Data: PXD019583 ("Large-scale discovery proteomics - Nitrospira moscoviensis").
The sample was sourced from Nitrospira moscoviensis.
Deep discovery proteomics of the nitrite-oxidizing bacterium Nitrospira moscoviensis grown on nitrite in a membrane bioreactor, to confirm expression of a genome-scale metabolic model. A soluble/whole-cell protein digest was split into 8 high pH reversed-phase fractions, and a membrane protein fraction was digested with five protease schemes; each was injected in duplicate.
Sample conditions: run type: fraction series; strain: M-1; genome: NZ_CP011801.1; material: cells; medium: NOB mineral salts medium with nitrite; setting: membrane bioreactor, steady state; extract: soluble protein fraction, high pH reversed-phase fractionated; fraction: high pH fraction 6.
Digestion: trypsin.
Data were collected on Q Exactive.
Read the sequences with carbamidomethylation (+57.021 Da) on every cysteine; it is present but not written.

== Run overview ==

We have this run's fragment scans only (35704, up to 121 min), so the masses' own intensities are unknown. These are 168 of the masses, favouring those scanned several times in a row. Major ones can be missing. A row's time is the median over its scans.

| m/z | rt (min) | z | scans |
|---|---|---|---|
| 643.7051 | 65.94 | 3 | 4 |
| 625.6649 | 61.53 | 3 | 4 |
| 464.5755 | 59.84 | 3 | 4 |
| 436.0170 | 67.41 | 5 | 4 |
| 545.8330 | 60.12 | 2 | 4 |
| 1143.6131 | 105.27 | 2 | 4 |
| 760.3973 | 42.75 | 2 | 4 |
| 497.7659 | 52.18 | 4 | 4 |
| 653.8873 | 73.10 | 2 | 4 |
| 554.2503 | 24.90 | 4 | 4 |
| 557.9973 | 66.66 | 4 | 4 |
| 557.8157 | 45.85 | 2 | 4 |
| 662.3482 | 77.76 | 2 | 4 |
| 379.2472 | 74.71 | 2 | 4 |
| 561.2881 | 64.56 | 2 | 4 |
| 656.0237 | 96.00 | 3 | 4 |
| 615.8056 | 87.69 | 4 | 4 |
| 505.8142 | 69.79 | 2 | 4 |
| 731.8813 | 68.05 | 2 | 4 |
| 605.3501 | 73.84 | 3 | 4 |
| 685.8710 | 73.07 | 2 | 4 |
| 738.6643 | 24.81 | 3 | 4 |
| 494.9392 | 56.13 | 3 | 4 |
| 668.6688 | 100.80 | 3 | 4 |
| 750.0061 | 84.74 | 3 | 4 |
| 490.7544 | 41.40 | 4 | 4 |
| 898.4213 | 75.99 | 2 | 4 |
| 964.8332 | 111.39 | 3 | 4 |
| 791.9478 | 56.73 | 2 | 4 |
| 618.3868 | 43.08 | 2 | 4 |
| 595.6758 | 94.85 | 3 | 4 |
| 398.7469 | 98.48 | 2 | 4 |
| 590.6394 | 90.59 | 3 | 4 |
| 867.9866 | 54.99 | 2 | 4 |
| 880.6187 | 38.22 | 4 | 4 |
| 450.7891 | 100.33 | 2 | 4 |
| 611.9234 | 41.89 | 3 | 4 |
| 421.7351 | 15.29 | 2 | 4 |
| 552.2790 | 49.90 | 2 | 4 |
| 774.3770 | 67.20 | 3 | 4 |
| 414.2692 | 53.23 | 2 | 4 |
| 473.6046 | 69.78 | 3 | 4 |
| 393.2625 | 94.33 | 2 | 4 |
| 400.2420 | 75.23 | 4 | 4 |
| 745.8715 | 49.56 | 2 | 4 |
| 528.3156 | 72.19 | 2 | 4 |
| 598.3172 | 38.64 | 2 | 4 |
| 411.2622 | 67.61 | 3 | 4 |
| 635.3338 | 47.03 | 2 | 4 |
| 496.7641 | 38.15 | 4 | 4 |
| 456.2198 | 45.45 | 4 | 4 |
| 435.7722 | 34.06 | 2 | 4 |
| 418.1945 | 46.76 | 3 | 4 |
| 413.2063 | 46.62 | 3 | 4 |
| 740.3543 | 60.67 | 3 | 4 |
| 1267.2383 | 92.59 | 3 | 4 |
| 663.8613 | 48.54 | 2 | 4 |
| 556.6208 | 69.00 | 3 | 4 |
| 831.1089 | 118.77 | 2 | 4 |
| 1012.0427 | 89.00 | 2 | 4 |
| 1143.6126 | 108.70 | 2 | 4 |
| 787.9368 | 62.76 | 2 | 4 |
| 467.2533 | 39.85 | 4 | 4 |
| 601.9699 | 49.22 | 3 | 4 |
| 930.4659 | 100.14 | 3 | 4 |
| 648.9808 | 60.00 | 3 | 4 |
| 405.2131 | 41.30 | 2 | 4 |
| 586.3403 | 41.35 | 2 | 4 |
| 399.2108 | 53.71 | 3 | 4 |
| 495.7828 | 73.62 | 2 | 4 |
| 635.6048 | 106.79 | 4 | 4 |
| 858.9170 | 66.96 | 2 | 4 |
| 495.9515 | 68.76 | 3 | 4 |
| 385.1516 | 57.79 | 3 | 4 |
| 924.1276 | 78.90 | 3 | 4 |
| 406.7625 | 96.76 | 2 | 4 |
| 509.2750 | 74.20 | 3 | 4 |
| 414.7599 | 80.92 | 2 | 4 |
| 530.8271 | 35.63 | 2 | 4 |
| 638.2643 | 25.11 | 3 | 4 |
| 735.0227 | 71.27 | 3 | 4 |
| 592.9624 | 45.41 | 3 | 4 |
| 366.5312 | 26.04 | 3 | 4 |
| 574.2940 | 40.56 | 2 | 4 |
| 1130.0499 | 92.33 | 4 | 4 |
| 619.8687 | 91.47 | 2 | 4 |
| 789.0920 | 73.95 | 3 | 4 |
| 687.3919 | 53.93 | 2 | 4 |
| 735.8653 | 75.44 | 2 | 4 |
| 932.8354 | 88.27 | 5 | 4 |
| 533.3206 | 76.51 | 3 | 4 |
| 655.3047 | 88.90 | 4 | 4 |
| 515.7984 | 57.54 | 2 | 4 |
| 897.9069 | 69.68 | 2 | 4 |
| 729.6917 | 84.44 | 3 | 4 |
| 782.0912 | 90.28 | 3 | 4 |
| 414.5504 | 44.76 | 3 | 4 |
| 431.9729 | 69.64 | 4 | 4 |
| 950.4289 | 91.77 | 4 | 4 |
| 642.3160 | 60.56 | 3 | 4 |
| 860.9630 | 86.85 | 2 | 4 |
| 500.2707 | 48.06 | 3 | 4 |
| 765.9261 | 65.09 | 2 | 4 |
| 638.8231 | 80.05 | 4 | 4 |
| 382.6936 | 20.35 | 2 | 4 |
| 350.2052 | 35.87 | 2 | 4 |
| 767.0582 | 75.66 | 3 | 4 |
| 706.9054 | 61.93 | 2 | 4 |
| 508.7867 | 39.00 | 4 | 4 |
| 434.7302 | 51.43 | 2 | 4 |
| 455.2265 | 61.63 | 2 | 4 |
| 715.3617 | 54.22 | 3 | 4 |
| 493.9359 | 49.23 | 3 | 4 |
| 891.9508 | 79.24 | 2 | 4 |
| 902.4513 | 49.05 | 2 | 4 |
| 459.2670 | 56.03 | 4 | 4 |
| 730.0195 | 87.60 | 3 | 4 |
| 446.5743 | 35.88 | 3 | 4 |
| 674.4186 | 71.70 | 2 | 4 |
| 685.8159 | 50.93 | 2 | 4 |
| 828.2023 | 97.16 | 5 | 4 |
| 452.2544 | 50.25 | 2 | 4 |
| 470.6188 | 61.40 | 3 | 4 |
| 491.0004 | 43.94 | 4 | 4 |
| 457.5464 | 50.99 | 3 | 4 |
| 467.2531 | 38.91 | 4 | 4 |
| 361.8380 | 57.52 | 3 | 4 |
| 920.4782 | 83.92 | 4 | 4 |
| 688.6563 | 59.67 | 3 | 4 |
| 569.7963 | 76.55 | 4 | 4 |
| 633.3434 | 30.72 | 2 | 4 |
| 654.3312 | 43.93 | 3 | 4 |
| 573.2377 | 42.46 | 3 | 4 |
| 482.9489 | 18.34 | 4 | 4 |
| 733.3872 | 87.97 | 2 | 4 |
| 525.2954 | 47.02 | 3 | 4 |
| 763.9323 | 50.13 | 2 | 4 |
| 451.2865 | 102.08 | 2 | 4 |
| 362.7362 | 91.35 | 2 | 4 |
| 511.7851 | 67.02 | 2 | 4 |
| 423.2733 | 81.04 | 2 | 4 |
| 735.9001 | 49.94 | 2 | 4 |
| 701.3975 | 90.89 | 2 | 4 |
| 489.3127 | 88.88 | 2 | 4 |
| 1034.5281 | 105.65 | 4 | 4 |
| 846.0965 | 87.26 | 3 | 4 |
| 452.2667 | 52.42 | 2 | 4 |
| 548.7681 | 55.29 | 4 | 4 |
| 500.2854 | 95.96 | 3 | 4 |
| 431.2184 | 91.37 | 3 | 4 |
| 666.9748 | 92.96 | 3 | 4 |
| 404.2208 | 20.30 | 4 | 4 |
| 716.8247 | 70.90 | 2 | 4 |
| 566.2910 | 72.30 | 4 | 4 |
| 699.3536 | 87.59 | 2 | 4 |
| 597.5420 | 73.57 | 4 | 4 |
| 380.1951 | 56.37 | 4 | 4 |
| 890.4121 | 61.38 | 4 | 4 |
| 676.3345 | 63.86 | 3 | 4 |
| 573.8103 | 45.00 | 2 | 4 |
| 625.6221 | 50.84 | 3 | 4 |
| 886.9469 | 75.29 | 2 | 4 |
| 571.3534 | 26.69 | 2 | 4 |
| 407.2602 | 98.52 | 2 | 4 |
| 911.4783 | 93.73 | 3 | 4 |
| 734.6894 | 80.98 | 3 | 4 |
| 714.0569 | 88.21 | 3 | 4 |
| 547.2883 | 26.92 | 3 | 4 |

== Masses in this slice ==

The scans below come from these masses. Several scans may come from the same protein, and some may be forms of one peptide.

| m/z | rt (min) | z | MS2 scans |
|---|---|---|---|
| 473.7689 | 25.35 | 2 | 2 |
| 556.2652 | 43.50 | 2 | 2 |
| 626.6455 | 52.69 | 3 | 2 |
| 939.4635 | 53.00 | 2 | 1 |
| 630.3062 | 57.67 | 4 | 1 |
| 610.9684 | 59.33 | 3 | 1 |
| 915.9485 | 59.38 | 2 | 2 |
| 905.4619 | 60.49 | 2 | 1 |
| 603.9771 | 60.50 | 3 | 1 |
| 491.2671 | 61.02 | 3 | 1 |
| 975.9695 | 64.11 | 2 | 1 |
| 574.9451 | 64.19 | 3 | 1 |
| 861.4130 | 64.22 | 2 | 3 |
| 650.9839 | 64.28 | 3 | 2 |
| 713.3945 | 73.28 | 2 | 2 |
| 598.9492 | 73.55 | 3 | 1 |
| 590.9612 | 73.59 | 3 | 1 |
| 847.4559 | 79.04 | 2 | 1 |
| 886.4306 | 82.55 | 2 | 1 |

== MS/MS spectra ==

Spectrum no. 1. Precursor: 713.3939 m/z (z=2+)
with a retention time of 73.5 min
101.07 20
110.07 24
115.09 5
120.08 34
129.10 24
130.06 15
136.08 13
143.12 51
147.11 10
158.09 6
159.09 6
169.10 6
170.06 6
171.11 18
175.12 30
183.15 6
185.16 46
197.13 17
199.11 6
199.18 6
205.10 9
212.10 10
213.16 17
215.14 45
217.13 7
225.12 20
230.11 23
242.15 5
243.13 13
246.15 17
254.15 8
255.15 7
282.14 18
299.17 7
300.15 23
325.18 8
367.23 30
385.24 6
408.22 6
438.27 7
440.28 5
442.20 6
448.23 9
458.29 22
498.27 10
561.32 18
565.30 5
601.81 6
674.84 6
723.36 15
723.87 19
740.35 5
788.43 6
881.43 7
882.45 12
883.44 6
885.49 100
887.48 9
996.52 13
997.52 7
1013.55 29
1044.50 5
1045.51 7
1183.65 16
Proposed peptides:
- EIGIQPNILLCR	99%
Annotation: 175.12 -> y1+; 448.23 -> y3+; 561.32 -> y4+; 788.43 -> y6+; 885.49 -> y7+; 1013.55 -> y8+; 1183.65 -> y10+; 243.13 -> b2+; 300.15 -> b3+; 158.09 -> y1-NH3+; 996.52 -> y8-NH3+; 225.12 -> b2-H2O+; 282.14 -> b3-H2O+; 215.14 -> a2+; 299.17 -> GIQ internal; 325.18 -> PNI internal; 438.27 -> PNIL internal; 101.07 -> immonium Q

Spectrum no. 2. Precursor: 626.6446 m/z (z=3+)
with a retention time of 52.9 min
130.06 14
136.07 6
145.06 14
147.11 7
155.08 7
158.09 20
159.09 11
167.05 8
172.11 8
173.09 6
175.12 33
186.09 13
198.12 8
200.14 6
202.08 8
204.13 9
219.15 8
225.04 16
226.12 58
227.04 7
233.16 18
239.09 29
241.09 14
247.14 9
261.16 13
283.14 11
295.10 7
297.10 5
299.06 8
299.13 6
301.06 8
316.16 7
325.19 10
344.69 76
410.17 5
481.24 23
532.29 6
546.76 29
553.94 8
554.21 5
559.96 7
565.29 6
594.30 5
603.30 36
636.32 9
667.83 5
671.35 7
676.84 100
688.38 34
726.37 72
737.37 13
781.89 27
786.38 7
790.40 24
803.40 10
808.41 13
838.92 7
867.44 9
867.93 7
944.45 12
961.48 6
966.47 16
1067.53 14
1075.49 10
Proposed peptides:
- SGGPQVFLMSADGSNVRR	99%
Annotation: 175.12 -> y1+; 688.38 -> y6+; 344.69 -> y6++; 803.40 -> y7+; 961.48 -> y9+; 481.24 -> y9++; 546.76 -> y10++; 603.30 -> y11++; 676.84 -> y12++; 726.37 -> y13++; 790.40 -> y14++; 838.92 -> y15++; 867.44 -> y16++; 145.06 -> b2+; 202.08 -> b3+; 299.13 -> b4+; 158.09 -> y1-NH3+; 671.35 -> y6-NH3+; 786.38 -> y7-NH3+; 944.45 -> y9-NH3+; 1075.49 -> y10-NH3+; 594.30 -> y11-H2O++; 667.83 -> y12-H2O++; 781.89 -> y14-NH3++; 155.08 -> GP internal; 198.12 -> PQ-CO internal; 219.15 -> VF-CO internal; 226.12 -> PQ internal; 233.16 -> FL-CO internal; 247.14 -> VF internal; 261.16 -> FL internal; 283.14 -> GPQ internal; 325.19 -> PQV internal

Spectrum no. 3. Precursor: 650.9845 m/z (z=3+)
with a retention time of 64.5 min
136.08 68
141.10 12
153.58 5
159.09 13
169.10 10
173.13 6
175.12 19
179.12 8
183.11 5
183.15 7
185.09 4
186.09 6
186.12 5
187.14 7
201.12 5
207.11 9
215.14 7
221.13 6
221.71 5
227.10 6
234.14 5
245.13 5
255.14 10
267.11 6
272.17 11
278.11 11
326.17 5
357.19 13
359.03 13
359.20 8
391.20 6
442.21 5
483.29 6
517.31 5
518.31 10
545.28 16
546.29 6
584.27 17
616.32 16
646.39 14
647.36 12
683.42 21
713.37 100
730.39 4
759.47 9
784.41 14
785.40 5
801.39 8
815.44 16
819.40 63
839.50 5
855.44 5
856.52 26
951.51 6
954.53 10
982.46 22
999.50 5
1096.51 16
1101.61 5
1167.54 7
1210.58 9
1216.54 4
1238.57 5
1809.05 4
Proposed peptides:
- RLTFEGDYNAAPAWSPR	99%
Annotation: 175.12 -> y1+; 272.17 -> y2+; 359.20 -> y3+; 545.28 -> y4+; 616.32 -> y5+; 713.37 -> y6+; 357.19 -> y6++; 784.41 -> y7+; 855.44 -> y8+; 186.12 -> b3++; 518.31 -> b4+; 819.40 -> b7+; 982.46 -> b8+; 1096.51 -> b9+; 1167.54 -> b10+; 584.27 -> b10++; 1238.57 -> b11+; 255.14 -> y2-NH3+; 801.39 -> b7-H2O+; 1210.58 -> a11+; 141.10 -> AP-CO internal; 169.10 -> AP internal; 185.09 -> SP internal; 186.09 -> NA internal; 187.14 -> LT-CO internal; 215.14 -> LT internal; 278.11 -> YN internal; 442.21 -> PAWS internal; 136.08 -> immonium Y; 159.09 -> immonium W

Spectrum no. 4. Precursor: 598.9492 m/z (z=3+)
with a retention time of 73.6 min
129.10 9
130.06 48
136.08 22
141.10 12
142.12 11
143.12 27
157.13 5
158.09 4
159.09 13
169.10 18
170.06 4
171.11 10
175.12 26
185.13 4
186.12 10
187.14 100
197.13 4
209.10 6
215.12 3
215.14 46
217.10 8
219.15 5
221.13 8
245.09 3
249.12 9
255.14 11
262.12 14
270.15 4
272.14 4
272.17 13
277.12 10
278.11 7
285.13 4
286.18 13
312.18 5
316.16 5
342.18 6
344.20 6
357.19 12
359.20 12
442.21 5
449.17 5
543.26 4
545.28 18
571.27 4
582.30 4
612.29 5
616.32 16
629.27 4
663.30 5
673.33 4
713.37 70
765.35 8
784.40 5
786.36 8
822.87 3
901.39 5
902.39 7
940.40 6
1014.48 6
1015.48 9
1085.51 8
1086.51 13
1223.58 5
Against scan 3, this peptide measures about 156.11 Da lighter. The peaks in common include that scan's y1+, y2+, y3+, y4+, y5+, y6+, y6++ and y7+. Shifted by that mass: that scan's b7+ to 663.30 (b6+ here), b9+ to 940.40 (b8+ here).
Proposed peptides:
- LTFEGDYNAAPAWSPR	99%
Annotation: 175.12 -> y1+; 272.17 -> y2+; 359.20 -> y3+; 545.28 -> y4+; 616.32 -> y5+; 713.37 -> y6+; 357.19 -> y6++; 784.40 -> y7+; 215.14 -> b2+; 663.30 -> b6+; 940.40 -> b8+; 158.09 -> y1-NH3+; 255.14 -> y2-NH3+; 342.18 -> y3-NH3+; 197.13 -> b2-H2O+; 344.20 -> b3-H2O+; 187.14 -> a2+; 141.10 -> AP-CO internal; 169.10 -> AP internal; 221.13 -> TF-CO internal; 249.12 -> TF internal; 277.12 -> FE internal; 278.11 -> YN internal; 442.21 -> PAWS internal; 449.17 -> FEGD internal; 136.08 -> immonium Y; 159.09 -> immonium W
Likely interfering peptide: TLAVFNVDGTFHAIDNTCVHR (4+), giving 286.18 -> b3+; 312.18 -> y2+; 901.39 -> y7+; 1014.48 -> y8+; 1085.51 -> y9+

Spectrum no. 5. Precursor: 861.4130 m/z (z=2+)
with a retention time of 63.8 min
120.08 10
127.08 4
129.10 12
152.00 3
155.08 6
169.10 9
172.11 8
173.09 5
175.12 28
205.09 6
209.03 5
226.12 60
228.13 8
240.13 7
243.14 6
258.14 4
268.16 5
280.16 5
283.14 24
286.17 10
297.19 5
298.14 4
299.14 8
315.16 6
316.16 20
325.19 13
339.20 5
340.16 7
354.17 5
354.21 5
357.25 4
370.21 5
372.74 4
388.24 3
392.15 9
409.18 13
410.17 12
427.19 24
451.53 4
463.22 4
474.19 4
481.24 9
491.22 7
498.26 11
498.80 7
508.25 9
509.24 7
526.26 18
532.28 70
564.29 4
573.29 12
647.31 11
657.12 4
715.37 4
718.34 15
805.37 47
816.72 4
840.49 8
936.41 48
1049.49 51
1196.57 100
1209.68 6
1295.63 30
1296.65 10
Compared with scan 2, the neutral mass is about 156.10 Da lighter. Shared peaks include scan 2's b4+ and y1+. Moved by the same mass: scan 2's y6+ to 532.28 (y5+ here), y7+ to 647.31 (y6+ here), y9+ to 805.37 (y8+ here).
Proposed peptides:
- SGGPQVFLMSADGSNVR	99%
Annotation: 175.12 -> y1+; 532.28 -> y5+; 647.31 -> y6+; 718.34 -> y7+; 805.37 -> y8+; 936.41 -> y9+; 1049.49 -> y10+; 1196.57 -> y11+; 1295.63 -> y12+; 299.14 -> b4+; 427.19 -> b5+; 526.26 -> b6+; 409.18 -> b5-H2O+; 410.17 -> b5-NH3+; 508.25 -> b6-H2O+; 509.24 -> b6-NH3+; 498.26 -> a6+; 127.08 -> GP-CO internal; 155.08 -> GP internal; 226.12 -> PQ internal; 228.13 -> QV internal; 283.14 -> GPQ internal; 325.19 -> PQV internal; 340.16 -> GGPQ internal; 120.08 -> immonium F

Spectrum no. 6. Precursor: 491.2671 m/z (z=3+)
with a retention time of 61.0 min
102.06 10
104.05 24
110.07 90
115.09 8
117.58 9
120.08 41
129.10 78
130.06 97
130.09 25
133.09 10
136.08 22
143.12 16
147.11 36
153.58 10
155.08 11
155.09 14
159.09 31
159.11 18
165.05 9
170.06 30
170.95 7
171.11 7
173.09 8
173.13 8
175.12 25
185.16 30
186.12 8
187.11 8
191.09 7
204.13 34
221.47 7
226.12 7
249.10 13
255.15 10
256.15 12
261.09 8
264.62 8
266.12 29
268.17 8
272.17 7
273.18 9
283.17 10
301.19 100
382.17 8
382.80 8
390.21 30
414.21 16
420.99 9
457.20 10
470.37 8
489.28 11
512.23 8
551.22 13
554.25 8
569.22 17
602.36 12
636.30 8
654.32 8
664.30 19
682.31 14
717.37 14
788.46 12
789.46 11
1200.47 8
Proposed peptides:
- QAAEQGVSVIVWGK	90%
Annotation: 147.11 -> y1+; 204.13 -> y2+; 390.21 -> y3+; 489.28 -> y4+; 602.36 -> y5+; 788.46 -> y7+; 129.10 -> y1-H2O+; 130.09 -> y1-NH3+; 186.12 -> y2-H2O+; 187.11 -> y2-NH3+; 382.17 -> b4-H2O+; 102.06 -> immonium E; 159.09 -> immonium W

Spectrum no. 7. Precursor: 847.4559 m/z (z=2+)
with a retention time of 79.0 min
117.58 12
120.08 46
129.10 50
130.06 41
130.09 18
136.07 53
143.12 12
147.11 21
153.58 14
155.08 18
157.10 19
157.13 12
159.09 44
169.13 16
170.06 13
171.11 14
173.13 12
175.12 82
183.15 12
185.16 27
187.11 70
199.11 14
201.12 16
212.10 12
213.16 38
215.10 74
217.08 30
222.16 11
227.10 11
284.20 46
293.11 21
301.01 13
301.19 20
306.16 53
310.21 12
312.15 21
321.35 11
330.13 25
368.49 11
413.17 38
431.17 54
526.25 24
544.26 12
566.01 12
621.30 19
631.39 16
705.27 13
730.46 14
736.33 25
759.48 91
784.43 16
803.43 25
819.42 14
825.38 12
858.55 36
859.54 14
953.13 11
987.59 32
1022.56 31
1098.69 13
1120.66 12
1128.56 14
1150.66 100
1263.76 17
Proposed peptides:
- DVDTIYEVPIVFRK	99%
Annotation: 147.11 -> y1+; 759.48 -> y6+; 858.55 -> y7+; 987.59 -> y8+; 1150.66 -> y9+; 1263.76 -> y10+; 215.10 -> b2+; 330.13 -> b3+; 431.17 -> b4+; 544.26 -> b5+; 129.10 -> y1-H2O+; 130.09 -> y1-NH3+; 413.17 -> b4-H2O+; 526.25 -> b5-H2O+; 187.11 -> a2+; 185.16 -> IV-CO internal; 213.16 -> IV internal; 217.08 -> DT internal; 293.11 -> YE internal; 310.21 -> VPI internal; 120.08 -> immonium F; 136.07 -> immonium Y

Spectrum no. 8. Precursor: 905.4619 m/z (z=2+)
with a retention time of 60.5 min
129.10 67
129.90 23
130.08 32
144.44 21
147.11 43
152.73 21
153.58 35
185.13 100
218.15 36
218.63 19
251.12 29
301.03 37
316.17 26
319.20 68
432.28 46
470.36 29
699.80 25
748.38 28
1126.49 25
Proposed peptides:
- IAMFCNVEKDAVITAK	90%
Annotation: 147.11 -> y1+; 218.15 -> y2+; 319.20 -> y3+; 432.28 -> y4+; 185.13 -> b2+; 316.17 -> b3+; 129.10 -> y1-H2O+; 130.08 -> y1-NH3+

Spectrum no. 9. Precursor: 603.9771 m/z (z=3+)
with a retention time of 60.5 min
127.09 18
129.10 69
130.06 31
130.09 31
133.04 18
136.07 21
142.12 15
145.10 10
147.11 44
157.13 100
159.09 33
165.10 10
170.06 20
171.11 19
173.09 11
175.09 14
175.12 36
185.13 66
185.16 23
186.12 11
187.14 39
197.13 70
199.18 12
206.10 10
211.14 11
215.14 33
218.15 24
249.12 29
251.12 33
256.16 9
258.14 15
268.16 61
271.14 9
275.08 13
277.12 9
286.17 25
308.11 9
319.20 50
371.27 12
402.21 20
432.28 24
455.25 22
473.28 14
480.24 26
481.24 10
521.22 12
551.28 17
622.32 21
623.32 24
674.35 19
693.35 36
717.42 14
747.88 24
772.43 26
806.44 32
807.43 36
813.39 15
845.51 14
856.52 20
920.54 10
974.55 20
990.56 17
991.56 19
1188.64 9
Same neutral mass as scan 8, at another charge and at about the same time. Recurring here: scan 8's b2+, y1+, y2+, y3+ and y4+.
Proposed peptides:
- IAMFCNVEKDAVITAK	99%
Annotation: 147.11 -> y1+; 218.15 -> y2+; 319.20 -> y3+; 432.28 -> y4+; 717.42 -> y7+; 845.51 -> y8+; 974.55 -> y9+; 674.35 -> y12++; 747.88 -> y13++; 813.39 -> y14++; 185.13 -> b2+; 129.10 -> y1-H2O+; 130.09 -> y1-NH3+; 157.13 -> a2+; 268.16 -> ITA-H2O internal; 286.17 -> ITA internal; 521.22 -> FCNV internal; 133.04 -> immonium C(cam)

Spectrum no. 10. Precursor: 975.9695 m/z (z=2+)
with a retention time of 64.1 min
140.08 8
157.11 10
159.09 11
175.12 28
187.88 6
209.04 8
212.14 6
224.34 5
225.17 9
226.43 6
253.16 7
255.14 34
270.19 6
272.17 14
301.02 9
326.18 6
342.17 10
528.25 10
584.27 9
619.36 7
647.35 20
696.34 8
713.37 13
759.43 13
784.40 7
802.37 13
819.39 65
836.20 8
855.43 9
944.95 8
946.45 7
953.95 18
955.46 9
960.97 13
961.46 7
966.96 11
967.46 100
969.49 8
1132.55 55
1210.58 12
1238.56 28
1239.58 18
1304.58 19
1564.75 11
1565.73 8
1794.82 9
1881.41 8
The same neutral mass as scan 3, at another charge and at about the same time. The peaks in common include scan 3's b7+, b10++, b11+, y1+, y2+, y6+, y7+ and y8+.
Proposed peptides:
- RLTFEGDYNAAPAWSPR	99%
Annotation: 175.12 -> y1+; 272.17 -> y2+; 713.37 -> y6+; 784.40 -> y7+; 855.43 -> y8+; 969.49 -> y9+; 1132.55 -> y10+; 1304.58 -> y12+; 1794.82 -> y16+; 270.19 -> b2+; 647.35 -> b5+; 819.39 -> b7+; 584.27 -> b10++; 1238.56 -> b11+; 157.11 -> y1-H2O+; 255.14 -> y2-NH3+; 342.17 -> y3-NH3+; 528.25 -> y4-NH3+; 696.34 -> y6-NH3+; 253.16 -> b2-NH3+; 802.37 -> b7-NH3+; 1210.58 -> a11+; 966.96 -> parent-H2O++; 967.46 -> parent-NH3++; 159.09 -> immonium W

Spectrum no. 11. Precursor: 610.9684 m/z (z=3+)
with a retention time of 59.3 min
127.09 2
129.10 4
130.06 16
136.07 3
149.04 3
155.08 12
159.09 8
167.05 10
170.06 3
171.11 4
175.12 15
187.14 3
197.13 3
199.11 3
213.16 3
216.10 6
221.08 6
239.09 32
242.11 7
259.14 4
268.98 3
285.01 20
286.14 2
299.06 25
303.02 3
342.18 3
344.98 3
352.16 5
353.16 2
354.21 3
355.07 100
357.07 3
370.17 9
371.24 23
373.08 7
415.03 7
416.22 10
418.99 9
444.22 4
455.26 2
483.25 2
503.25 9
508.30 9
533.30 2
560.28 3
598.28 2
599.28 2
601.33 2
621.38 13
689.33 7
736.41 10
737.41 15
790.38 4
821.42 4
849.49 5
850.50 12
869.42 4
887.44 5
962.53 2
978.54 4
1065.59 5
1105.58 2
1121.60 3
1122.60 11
Proposed peptides:
- LTTNAAGDLSPTWSPSGR	90%
Annotation: 175.12 -> y1+; 416.22 -> y4+; 503.25 -> y5+; 689.33 -> y6+; 790.38 -> y7+; 887.44 -> y8+; 444.22 -> y8++; 869.42 -> y8-H2O+; 197.13 -> b2-H2O+; 483.25 -> b5-H2O+; 187.14 -> a2+; 159.09 -> immonium W

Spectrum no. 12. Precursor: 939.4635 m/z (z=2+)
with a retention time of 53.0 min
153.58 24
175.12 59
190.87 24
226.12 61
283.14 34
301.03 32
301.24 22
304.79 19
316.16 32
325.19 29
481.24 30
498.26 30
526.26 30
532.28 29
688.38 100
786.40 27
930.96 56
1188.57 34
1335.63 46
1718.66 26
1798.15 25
The same neutral mass as scan 2, at another charge and at about the same time. Recurring here: that scan's y1+, y6+ and y9++.
Proposed peptides:
- SGGPQVFLMSADGSNVRR	60%
Annotation: 175.12 -> y1+; 688.38 -> y6+; 481.24 -> y9++; 526.26 -> b6+; 786.40 -> y7-NH3+; 1188.57 -> y11-NH3+; 1335.63 -> y12-NH3+; 930.96 -> parent-NH3++; 226.12 -> PQ internal; 283.14 -> GPQ internal; 325.19 -> PQV internal

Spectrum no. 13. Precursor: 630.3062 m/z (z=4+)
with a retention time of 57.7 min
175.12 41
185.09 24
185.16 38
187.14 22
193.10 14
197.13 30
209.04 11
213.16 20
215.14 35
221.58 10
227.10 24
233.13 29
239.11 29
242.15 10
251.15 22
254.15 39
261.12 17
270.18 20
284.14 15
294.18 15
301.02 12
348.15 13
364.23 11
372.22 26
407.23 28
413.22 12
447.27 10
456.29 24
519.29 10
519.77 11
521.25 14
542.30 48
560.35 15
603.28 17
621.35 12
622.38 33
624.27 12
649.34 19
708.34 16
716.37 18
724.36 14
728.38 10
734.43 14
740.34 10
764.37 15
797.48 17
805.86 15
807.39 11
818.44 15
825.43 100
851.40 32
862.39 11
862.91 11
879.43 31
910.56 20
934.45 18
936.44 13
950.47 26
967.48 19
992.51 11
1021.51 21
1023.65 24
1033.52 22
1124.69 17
Proposed peptides:
- SPYPVIHLMSDQQAVSDKGGTMR at M+1	99%
Annotation: 175.12 -> y1+; 521.25 -> y5+; 649.34 -> y6+; 764.37 -> y7+; 851.40 -> y8+; 950.47 -> y9+; 1021.51 -> y10+; 740.34 -> y14++; 805.86 -> y15++; 185.09 -> b2+; 348.15 -> b3+; 519.77 -> b9++

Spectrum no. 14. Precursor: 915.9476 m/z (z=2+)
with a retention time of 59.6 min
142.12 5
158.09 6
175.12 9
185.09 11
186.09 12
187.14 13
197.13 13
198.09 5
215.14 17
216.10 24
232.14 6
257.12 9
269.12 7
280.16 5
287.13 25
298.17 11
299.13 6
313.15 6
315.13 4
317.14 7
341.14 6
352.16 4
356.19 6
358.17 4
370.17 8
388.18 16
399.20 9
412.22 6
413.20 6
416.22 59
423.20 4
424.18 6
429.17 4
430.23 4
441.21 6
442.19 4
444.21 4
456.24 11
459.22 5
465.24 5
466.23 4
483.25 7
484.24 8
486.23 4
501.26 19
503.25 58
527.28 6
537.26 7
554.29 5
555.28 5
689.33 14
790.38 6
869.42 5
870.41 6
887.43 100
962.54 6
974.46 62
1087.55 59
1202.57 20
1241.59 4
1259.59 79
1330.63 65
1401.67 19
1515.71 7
The same neutral mass as scan 11, in a different charge state and at about the same time. The peaks in common include scan 11's y1+, y4+, y5+, y6+, y7+ and y8+.
Proposed peptides:
- LTTNAAGDLSPTWSPSGR	99%
Annotation: 175.12 -> y1+; 232.14 -> y2+; 416.22 -> y4+; 503.25 -> y5+; 689.33 -> y6+; 790.38 -> y7+; 887.43 -> y8+; 974.46 -> y9+; 1087.55 -> y10+; 1202.57 -> y11+; 1259.59 -> y12+; 1330.63 -> y13+; 1401.67 -> y14+; 1515.71 -> y15+; 215.14 -> b2+; 430.23 -> b4+; 501.26 -> b5+; 158.09 -> y1-NH3+; 399.20 -> y4-NH3+; 486.23 -> y5-NH3+; 869.42 -> y8-H2O+; 870.41 -> y8-NH3+; 1241.59 -> y12-H2O+; 197.13 -> b2-H2O+; 298.17 -> b3-H2O+; 412.22 -> b4-H2O+; 413.20 -> b4-NH3+; 483.25 -> b5-H2O+; 484.24 -> b5-NH3+; 554.29 -> b6-H2O+; 555.28 -> b6-NH3+; 187.14 -> a2+; 185.09 -> SP internal; 186.09 -> NA internal; 198.09 -> TN-H2O internal; 216.10 -> TN internal; 257.12 -> NAA internal; 269.12 -> TNA-H2O internal; 287.13 -> TNA internal; 299.13 -> TTN-H2O internal; 315.13 -> AAGD internal; 317.14 -> TTN internal; 358.17 -> TNAA internal; 388.18 -> TTNA internal

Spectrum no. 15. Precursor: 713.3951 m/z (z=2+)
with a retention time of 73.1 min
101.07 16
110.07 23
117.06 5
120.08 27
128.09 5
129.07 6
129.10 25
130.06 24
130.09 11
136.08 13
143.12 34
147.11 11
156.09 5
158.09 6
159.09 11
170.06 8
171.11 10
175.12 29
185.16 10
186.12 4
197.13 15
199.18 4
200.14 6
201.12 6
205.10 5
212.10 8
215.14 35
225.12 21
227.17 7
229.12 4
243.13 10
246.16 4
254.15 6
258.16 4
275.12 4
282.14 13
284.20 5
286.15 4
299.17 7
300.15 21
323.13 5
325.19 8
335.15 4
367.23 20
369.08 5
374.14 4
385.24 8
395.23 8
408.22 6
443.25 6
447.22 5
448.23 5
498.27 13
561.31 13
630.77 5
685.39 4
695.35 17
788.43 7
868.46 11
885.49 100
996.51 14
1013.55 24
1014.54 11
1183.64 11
The same precursor as scan 1 and at about the same time. Shared peaks include that scan's b2+, b3+, y1+, y3+, y4+, y6+, y7+ and y8+.
Proposed peptides:
- EIGIQPNILLCR	99%
Annotation: 175.12 -> y1+; 335.15 -> y2+; 448.23 -> y3+; 561.31 -> y4+; 788.43 -> y6+; 885.49 -> y7+; 443.25 -> y7++; 1013.55 -> y8+; 243.13 -> b2+; 300.15 -> b3+; 158.09 -> y1-NH3+; 868.46 -> y7-NH3+; 225.12 -> b2-H2O+; 282.14 -> b3-H2O+; 395.23 -> b4-H2O+; 215.14 -> a2+; 143.12 -> IG-CO internal; 171.11 -> IG internal; 199.18 -> IL-CO internal; 212.10 -> PN internal; 227.17 -> IL internal; 284.20 -> IGI internal; 299.17 -> GIQ internal; 325.19 -> PNI internal; 101.07 -> immonium Q

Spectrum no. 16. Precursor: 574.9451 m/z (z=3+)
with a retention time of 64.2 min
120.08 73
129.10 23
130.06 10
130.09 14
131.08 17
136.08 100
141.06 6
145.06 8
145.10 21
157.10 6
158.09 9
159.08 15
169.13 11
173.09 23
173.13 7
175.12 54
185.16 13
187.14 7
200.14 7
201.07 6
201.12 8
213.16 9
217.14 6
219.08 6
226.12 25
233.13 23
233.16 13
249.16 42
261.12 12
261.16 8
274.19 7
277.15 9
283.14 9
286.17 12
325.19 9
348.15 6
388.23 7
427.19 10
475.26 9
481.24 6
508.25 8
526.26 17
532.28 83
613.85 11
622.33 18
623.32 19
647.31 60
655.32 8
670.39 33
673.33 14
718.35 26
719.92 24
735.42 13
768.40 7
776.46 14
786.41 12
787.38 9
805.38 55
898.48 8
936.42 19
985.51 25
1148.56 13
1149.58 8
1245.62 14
Proposed peptides:
- SGGPQVFLMSADGSNVR at M+1	99%
Annotation: 175.12 -> y1+; 274.19 -> y2+; 388.23 -> y3+; 475.26 -> y4+; 532.28 -> y5+; 647.31 -> y6+; 718.35 -> y7+; 805.38 -> y8+; 936.42 -> y9+; 145.06 -> b2+; 427.19 -> b5+; 526.26 -> b6+; 673.33 -> b7+; 786.41 -> b8+; 158.09 -> y1-NH3+; 508.25 -> b6-H2O+; 655.32 -> b7-H2O+; 768.40 -> b8-H2O+; 131.08 -> SA-CO internal; 141.06 -> SA-H2O internal; 159.08 -> SA internal; 201.07 -> MS-H2O internal; 219.08 -> MS internal; 226.12 -> PQ internal; 233.16 -> FL-CO internal; 261.16 -> FL internal; 283.14 -> GPQ internal; 325.19 -> PQV internal; 120.08 -> immonium F

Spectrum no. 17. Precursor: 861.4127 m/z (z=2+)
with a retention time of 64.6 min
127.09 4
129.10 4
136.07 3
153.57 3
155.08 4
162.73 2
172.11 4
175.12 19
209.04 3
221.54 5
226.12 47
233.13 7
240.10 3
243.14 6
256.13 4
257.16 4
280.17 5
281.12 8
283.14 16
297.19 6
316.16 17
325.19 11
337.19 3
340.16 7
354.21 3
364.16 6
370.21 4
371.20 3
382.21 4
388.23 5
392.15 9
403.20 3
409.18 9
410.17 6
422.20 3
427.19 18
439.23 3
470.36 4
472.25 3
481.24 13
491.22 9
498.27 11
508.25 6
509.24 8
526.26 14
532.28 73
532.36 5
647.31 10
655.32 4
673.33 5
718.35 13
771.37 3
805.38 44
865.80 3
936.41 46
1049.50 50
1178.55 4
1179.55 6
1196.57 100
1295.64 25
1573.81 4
The same precursor as scan 5. Shared peaks include that scan's y5+, y6+, y7+, y8+, y9+, y10+, y11+ and y12+.
Proposed peptides:
- SGGPQVFLMSADGSNVR	99%
Annotation: 175.12 -> y1+; 388.23 -> y3+; 532.28 -> y5+; 647.31 -> y6+; 718.35 -> y7+; 805.38 -> y8+; 403.20 -> y8++; 936.41 -> y9+; 1049.50 -> y10+; 1196.57 -> y11+; 1295.64 -> y12+; 427.19 -> b5+; 526.26 -> b6+; 673.33 -> b7+; 257.16 -> y2-NH3+; 371.20 -> y3-NH3+; 1178.55 -> y11-H2O+; 1179.55 -> y11-NH3+; 281.12 -> b4-H2O+; 409.18 -> b5-H2O+; 410.17 -> b5-NH3+; 508.25 -> b6-H2O+; 509.24 -> b6-NH3+; 655.32 -> b7-H2O+; 498.27 -> a6+; 127.09 -> GP-CO internal; 155.08 -> GP internal; 226.12 -> PQ internal; 283.14 -> GPQ internal; 325.19 -> PQV internal; 340.16 -> GGPQ internal; 382.21 -> GPQV internal; 472.25 -> PQVF internal

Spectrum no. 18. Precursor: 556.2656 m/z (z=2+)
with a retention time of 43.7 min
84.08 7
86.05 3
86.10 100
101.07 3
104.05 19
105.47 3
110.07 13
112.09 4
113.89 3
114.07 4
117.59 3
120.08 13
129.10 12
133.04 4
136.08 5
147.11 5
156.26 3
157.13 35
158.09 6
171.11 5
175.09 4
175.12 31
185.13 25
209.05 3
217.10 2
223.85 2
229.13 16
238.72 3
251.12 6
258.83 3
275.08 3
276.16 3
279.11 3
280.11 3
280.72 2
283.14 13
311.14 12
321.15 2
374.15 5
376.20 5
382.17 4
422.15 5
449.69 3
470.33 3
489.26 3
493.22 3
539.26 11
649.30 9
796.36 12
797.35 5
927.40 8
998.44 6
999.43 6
Against scan 9, the neutral mass is about 698.39 Da lighter. The peaks in common include that scan's b2+ and y1+. Moved by the same mass: that scan's y9+ to 276.16 (y2+ here).
Proposed peptides:
- IAMFCNVEK	99%
Annotation: 147.11 -> y1+; 276.16 -> y2+; 489.26 -> y4+; 649.30 -> y5+; 796.36 -> y6+; 927.40 -> y7+; 998.44 -> y8+; 185.13 -> b2+; 129.10 -> y1-H2O+; 157.13 -> a2+; 251.12 -> MF-CO internal; 275.08 -> CN internal; 279.11 -> MF internal; 374.15 -> CNV internal; 422.15 -> FCN internal; 84.08 -> immonium K-NH3; 86.10 -> immonium L/I; 104.05 -> immonium M; 120.08 -> immonium F; 133.04 -> immonium C(cam)

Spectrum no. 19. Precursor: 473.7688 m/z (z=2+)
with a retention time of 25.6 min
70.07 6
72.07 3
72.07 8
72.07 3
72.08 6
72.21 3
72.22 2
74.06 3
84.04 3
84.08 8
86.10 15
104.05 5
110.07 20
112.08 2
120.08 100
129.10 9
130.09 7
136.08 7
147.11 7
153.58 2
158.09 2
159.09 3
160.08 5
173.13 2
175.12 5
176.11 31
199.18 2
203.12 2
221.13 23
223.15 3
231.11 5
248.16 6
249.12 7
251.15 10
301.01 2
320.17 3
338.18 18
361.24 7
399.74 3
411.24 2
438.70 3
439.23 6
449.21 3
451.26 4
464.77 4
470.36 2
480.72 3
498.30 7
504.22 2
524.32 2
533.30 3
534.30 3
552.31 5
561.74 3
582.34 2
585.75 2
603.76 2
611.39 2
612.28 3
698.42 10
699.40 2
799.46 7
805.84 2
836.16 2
Proposed peptides:
- FTSLHLTK	99%
Annotation: 147.11 -> y1+; 248.16 -> y2+; 361.24 -> y3+; 498.30 -> y4+; 611.39 -> y5+; 698.42 -> y6+; 799.46 -> y7+; 249.12 -> b2+; 129.10 -> y1-H2O+; 130.09 -> y1-NH3+; 231.11 -> b2-H2O+; 221.13 -> a2+; 464.77 -> parent-H2O++; 223.15 -> LH-CO internal; 251.15 -> LH internal; 320.17 -> SLH-H2O internal; 338.18 -> SLH internal; 439.23 -> TSLH internal; 451.26 -> SLHL internal; 74.06 -> immonium T; 84.08 -> immonium K-NH3; 86.10 -> immonium L/I; 110.07 -> immonium H; 120.08 -> immonium F

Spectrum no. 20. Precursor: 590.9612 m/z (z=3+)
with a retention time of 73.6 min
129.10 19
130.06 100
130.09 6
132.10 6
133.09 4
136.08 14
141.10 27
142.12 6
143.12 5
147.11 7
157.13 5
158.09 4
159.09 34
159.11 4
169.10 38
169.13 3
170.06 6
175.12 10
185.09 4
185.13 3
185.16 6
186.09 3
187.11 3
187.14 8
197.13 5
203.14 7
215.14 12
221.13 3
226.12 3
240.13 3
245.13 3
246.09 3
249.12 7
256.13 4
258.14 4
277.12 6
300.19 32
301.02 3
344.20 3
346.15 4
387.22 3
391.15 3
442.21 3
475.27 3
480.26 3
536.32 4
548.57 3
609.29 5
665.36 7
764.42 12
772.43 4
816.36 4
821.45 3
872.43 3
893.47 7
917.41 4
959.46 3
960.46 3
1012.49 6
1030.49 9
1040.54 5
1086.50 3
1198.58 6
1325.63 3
Proposed peptides:
- ITFTGTHNSAPAWSPAL	99%
Annotation: 132.10 -> y1+; 203.14 -> y2+; 300.19 -> y3+; 387.22 -> y4+; 215.14 -> b2+; 872.43 -> b8+; 959.46 -> b9+; 1030.49 -> b10+; 1198.58 -> b12+; 185.13 -> y2-H2O+; 197.13 -> b2-H2O+; 344.20 -> b3-H2O+; 1012.49 -> b10-H2O+; 187.14 -> a2+; 240.13 -> APA internal; 256.13 -> SAP internal; 442.21 -> PAWS internal; 159.09 -> immonium W; 960.46 -> b9+ M+1

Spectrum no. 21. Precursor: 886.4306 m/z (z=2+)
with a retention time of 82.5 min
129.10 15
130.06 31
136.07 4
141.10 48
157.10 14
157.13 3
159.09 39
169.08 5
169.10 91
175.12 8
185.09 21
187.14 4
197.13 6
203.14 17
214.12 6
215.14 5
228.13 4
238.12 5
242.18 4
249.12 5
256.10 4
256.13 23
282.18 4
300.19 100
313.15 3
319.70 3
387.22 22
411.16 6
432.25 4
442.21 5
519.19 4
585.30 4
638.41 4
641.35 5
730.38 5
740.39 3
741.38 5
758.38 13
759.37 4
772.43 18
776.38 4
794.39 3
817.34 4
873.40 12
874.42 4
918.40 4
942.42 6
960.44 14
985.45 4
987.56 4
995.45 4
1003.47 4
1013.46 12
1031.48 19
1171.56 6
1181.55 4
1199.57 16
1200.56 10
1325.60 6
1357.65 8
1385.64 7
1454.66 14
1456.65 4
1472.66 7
Against scan 20, the neutral mass is about 0.98 Da heavier. The peaks in common include scan 20's b2+, y2+, y3+ and y4+. Moved by the same mass: that scan's b8+ to 873.40, b9+ to 960.44, b10+ to 1031.48, b12+ to 1199.57.
Proposed peptides:
- ITFTGTHN[+0.9840]SAPAWSPAL	95%
Annotation: 203.14 -> y2+; 300.19 -> y3+; 387.22 -> y4+; 741.38 -> y7+; 215.14 -> b2+; 758.38 -> b7+; 873.40 -> b8+; 960.44 -> b9+; 1031.48 -> b10+; 1199.57 -> b12+; 1385.64 -> b13+; 1472.66 -> b14+; 282.18 -> y3-H2O+; 197.13 -> b2-H2O+; 942.42 -> b9-H2O+; 1013.46 -> b10-H2O+; 1181.55 -> b12-H2O+; 1454.66 -> b14-H2O+; 187.14 -> a2+; 730.38 -> a7+; 1003.47 -> a10+; 1357.65 -> a13+; 141.10 -> AP-CO internal; 157.10 -> SP-CO internal; 169.10 -> AP internal; 185.09 -> SP internal; 238.12 -> SAP-H2O internal; 249.12 -> TF internal; 256.13 -> SAP internal; 411.16 -> GTHN[+0.9840] internal; 442.21 -> PAWS internal; 159.09 -> immonium W

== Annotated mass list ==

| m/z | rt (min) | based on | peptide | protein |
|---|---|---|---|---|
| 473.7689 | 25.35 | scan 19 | FTSLHLTK | pyrG |
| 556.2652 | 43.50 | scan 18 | IAMFCNVEK | pyrG |
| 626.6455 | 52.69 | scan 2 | SGGPQVFLMSADGSNVRR | tolB |
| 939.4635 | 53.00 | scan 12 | SGGPQVFLMSADGSNVRR (uncertain) | tolB, if the peptide is right |
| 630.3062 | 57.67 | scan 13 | SPYPVIHLMSDQQAVSDKGGTMR at M+1 | pyrG |
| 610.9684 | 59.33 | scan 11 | LTTNAAGDLSPTWSPSGR | tolB |
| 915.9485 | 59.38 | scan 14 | LTTNAAGDLSPTWSPSGR | tolB |
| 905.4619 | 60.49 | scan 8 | IAMFCNVEKDAVITAK | pyrG |
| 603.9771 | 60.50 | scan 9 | IAMFCNVEKDAVITAK | pyrG |
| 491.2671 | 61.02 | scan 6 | QAAEQGVSVIVWGK | tolB |
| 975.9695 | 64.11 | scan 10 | RLTFEGDYNAAPAWSPR | tolB |
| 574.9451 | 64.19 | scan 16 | SGGPQVFLMSADGSNVR at M+1 | tolB |
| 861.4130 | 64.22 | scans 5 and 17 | SGGPQVFLMSADGSNVR | tolB |
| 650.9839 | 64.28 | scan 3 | RLTFEGDYNAAPAWSPR | tolB |
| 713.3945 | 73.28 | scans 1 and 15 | EIGIQPNILLCR | pyrG |
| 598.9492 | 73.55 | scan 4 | LTFEGDYNAAPAWSPR | tolB |
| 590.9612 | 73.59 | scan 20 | ITFTGTHNSAPAWSPAL | tolB |
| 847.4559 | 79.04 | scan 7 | DVDTIYEVPIVFRK | pyrG |
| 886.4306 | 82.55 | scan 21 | ITFTGTHN[+0.9840]SAPAWSPAL | tolB |

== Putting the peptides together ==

- Scans 1, 7, 8, 9, 13, 15, 18 and 19: 6 peptides of CTP synthase (pyrG, A0A0K2GFH0). These scans cover residues 78-85, 199-210, 223-252 and 408-430 of its 533 residues.
- Scans 2, 3, 4, 5, 6, 10, 11, 14, 16, 17, 20 and 21: 7 peptides of Protein TolB (tolB, A0A0K2GGW8). These scans cover residues 99-112, 293-310, 319-352 and 426-442 of its 442 residues. Scan 12 may belong here too.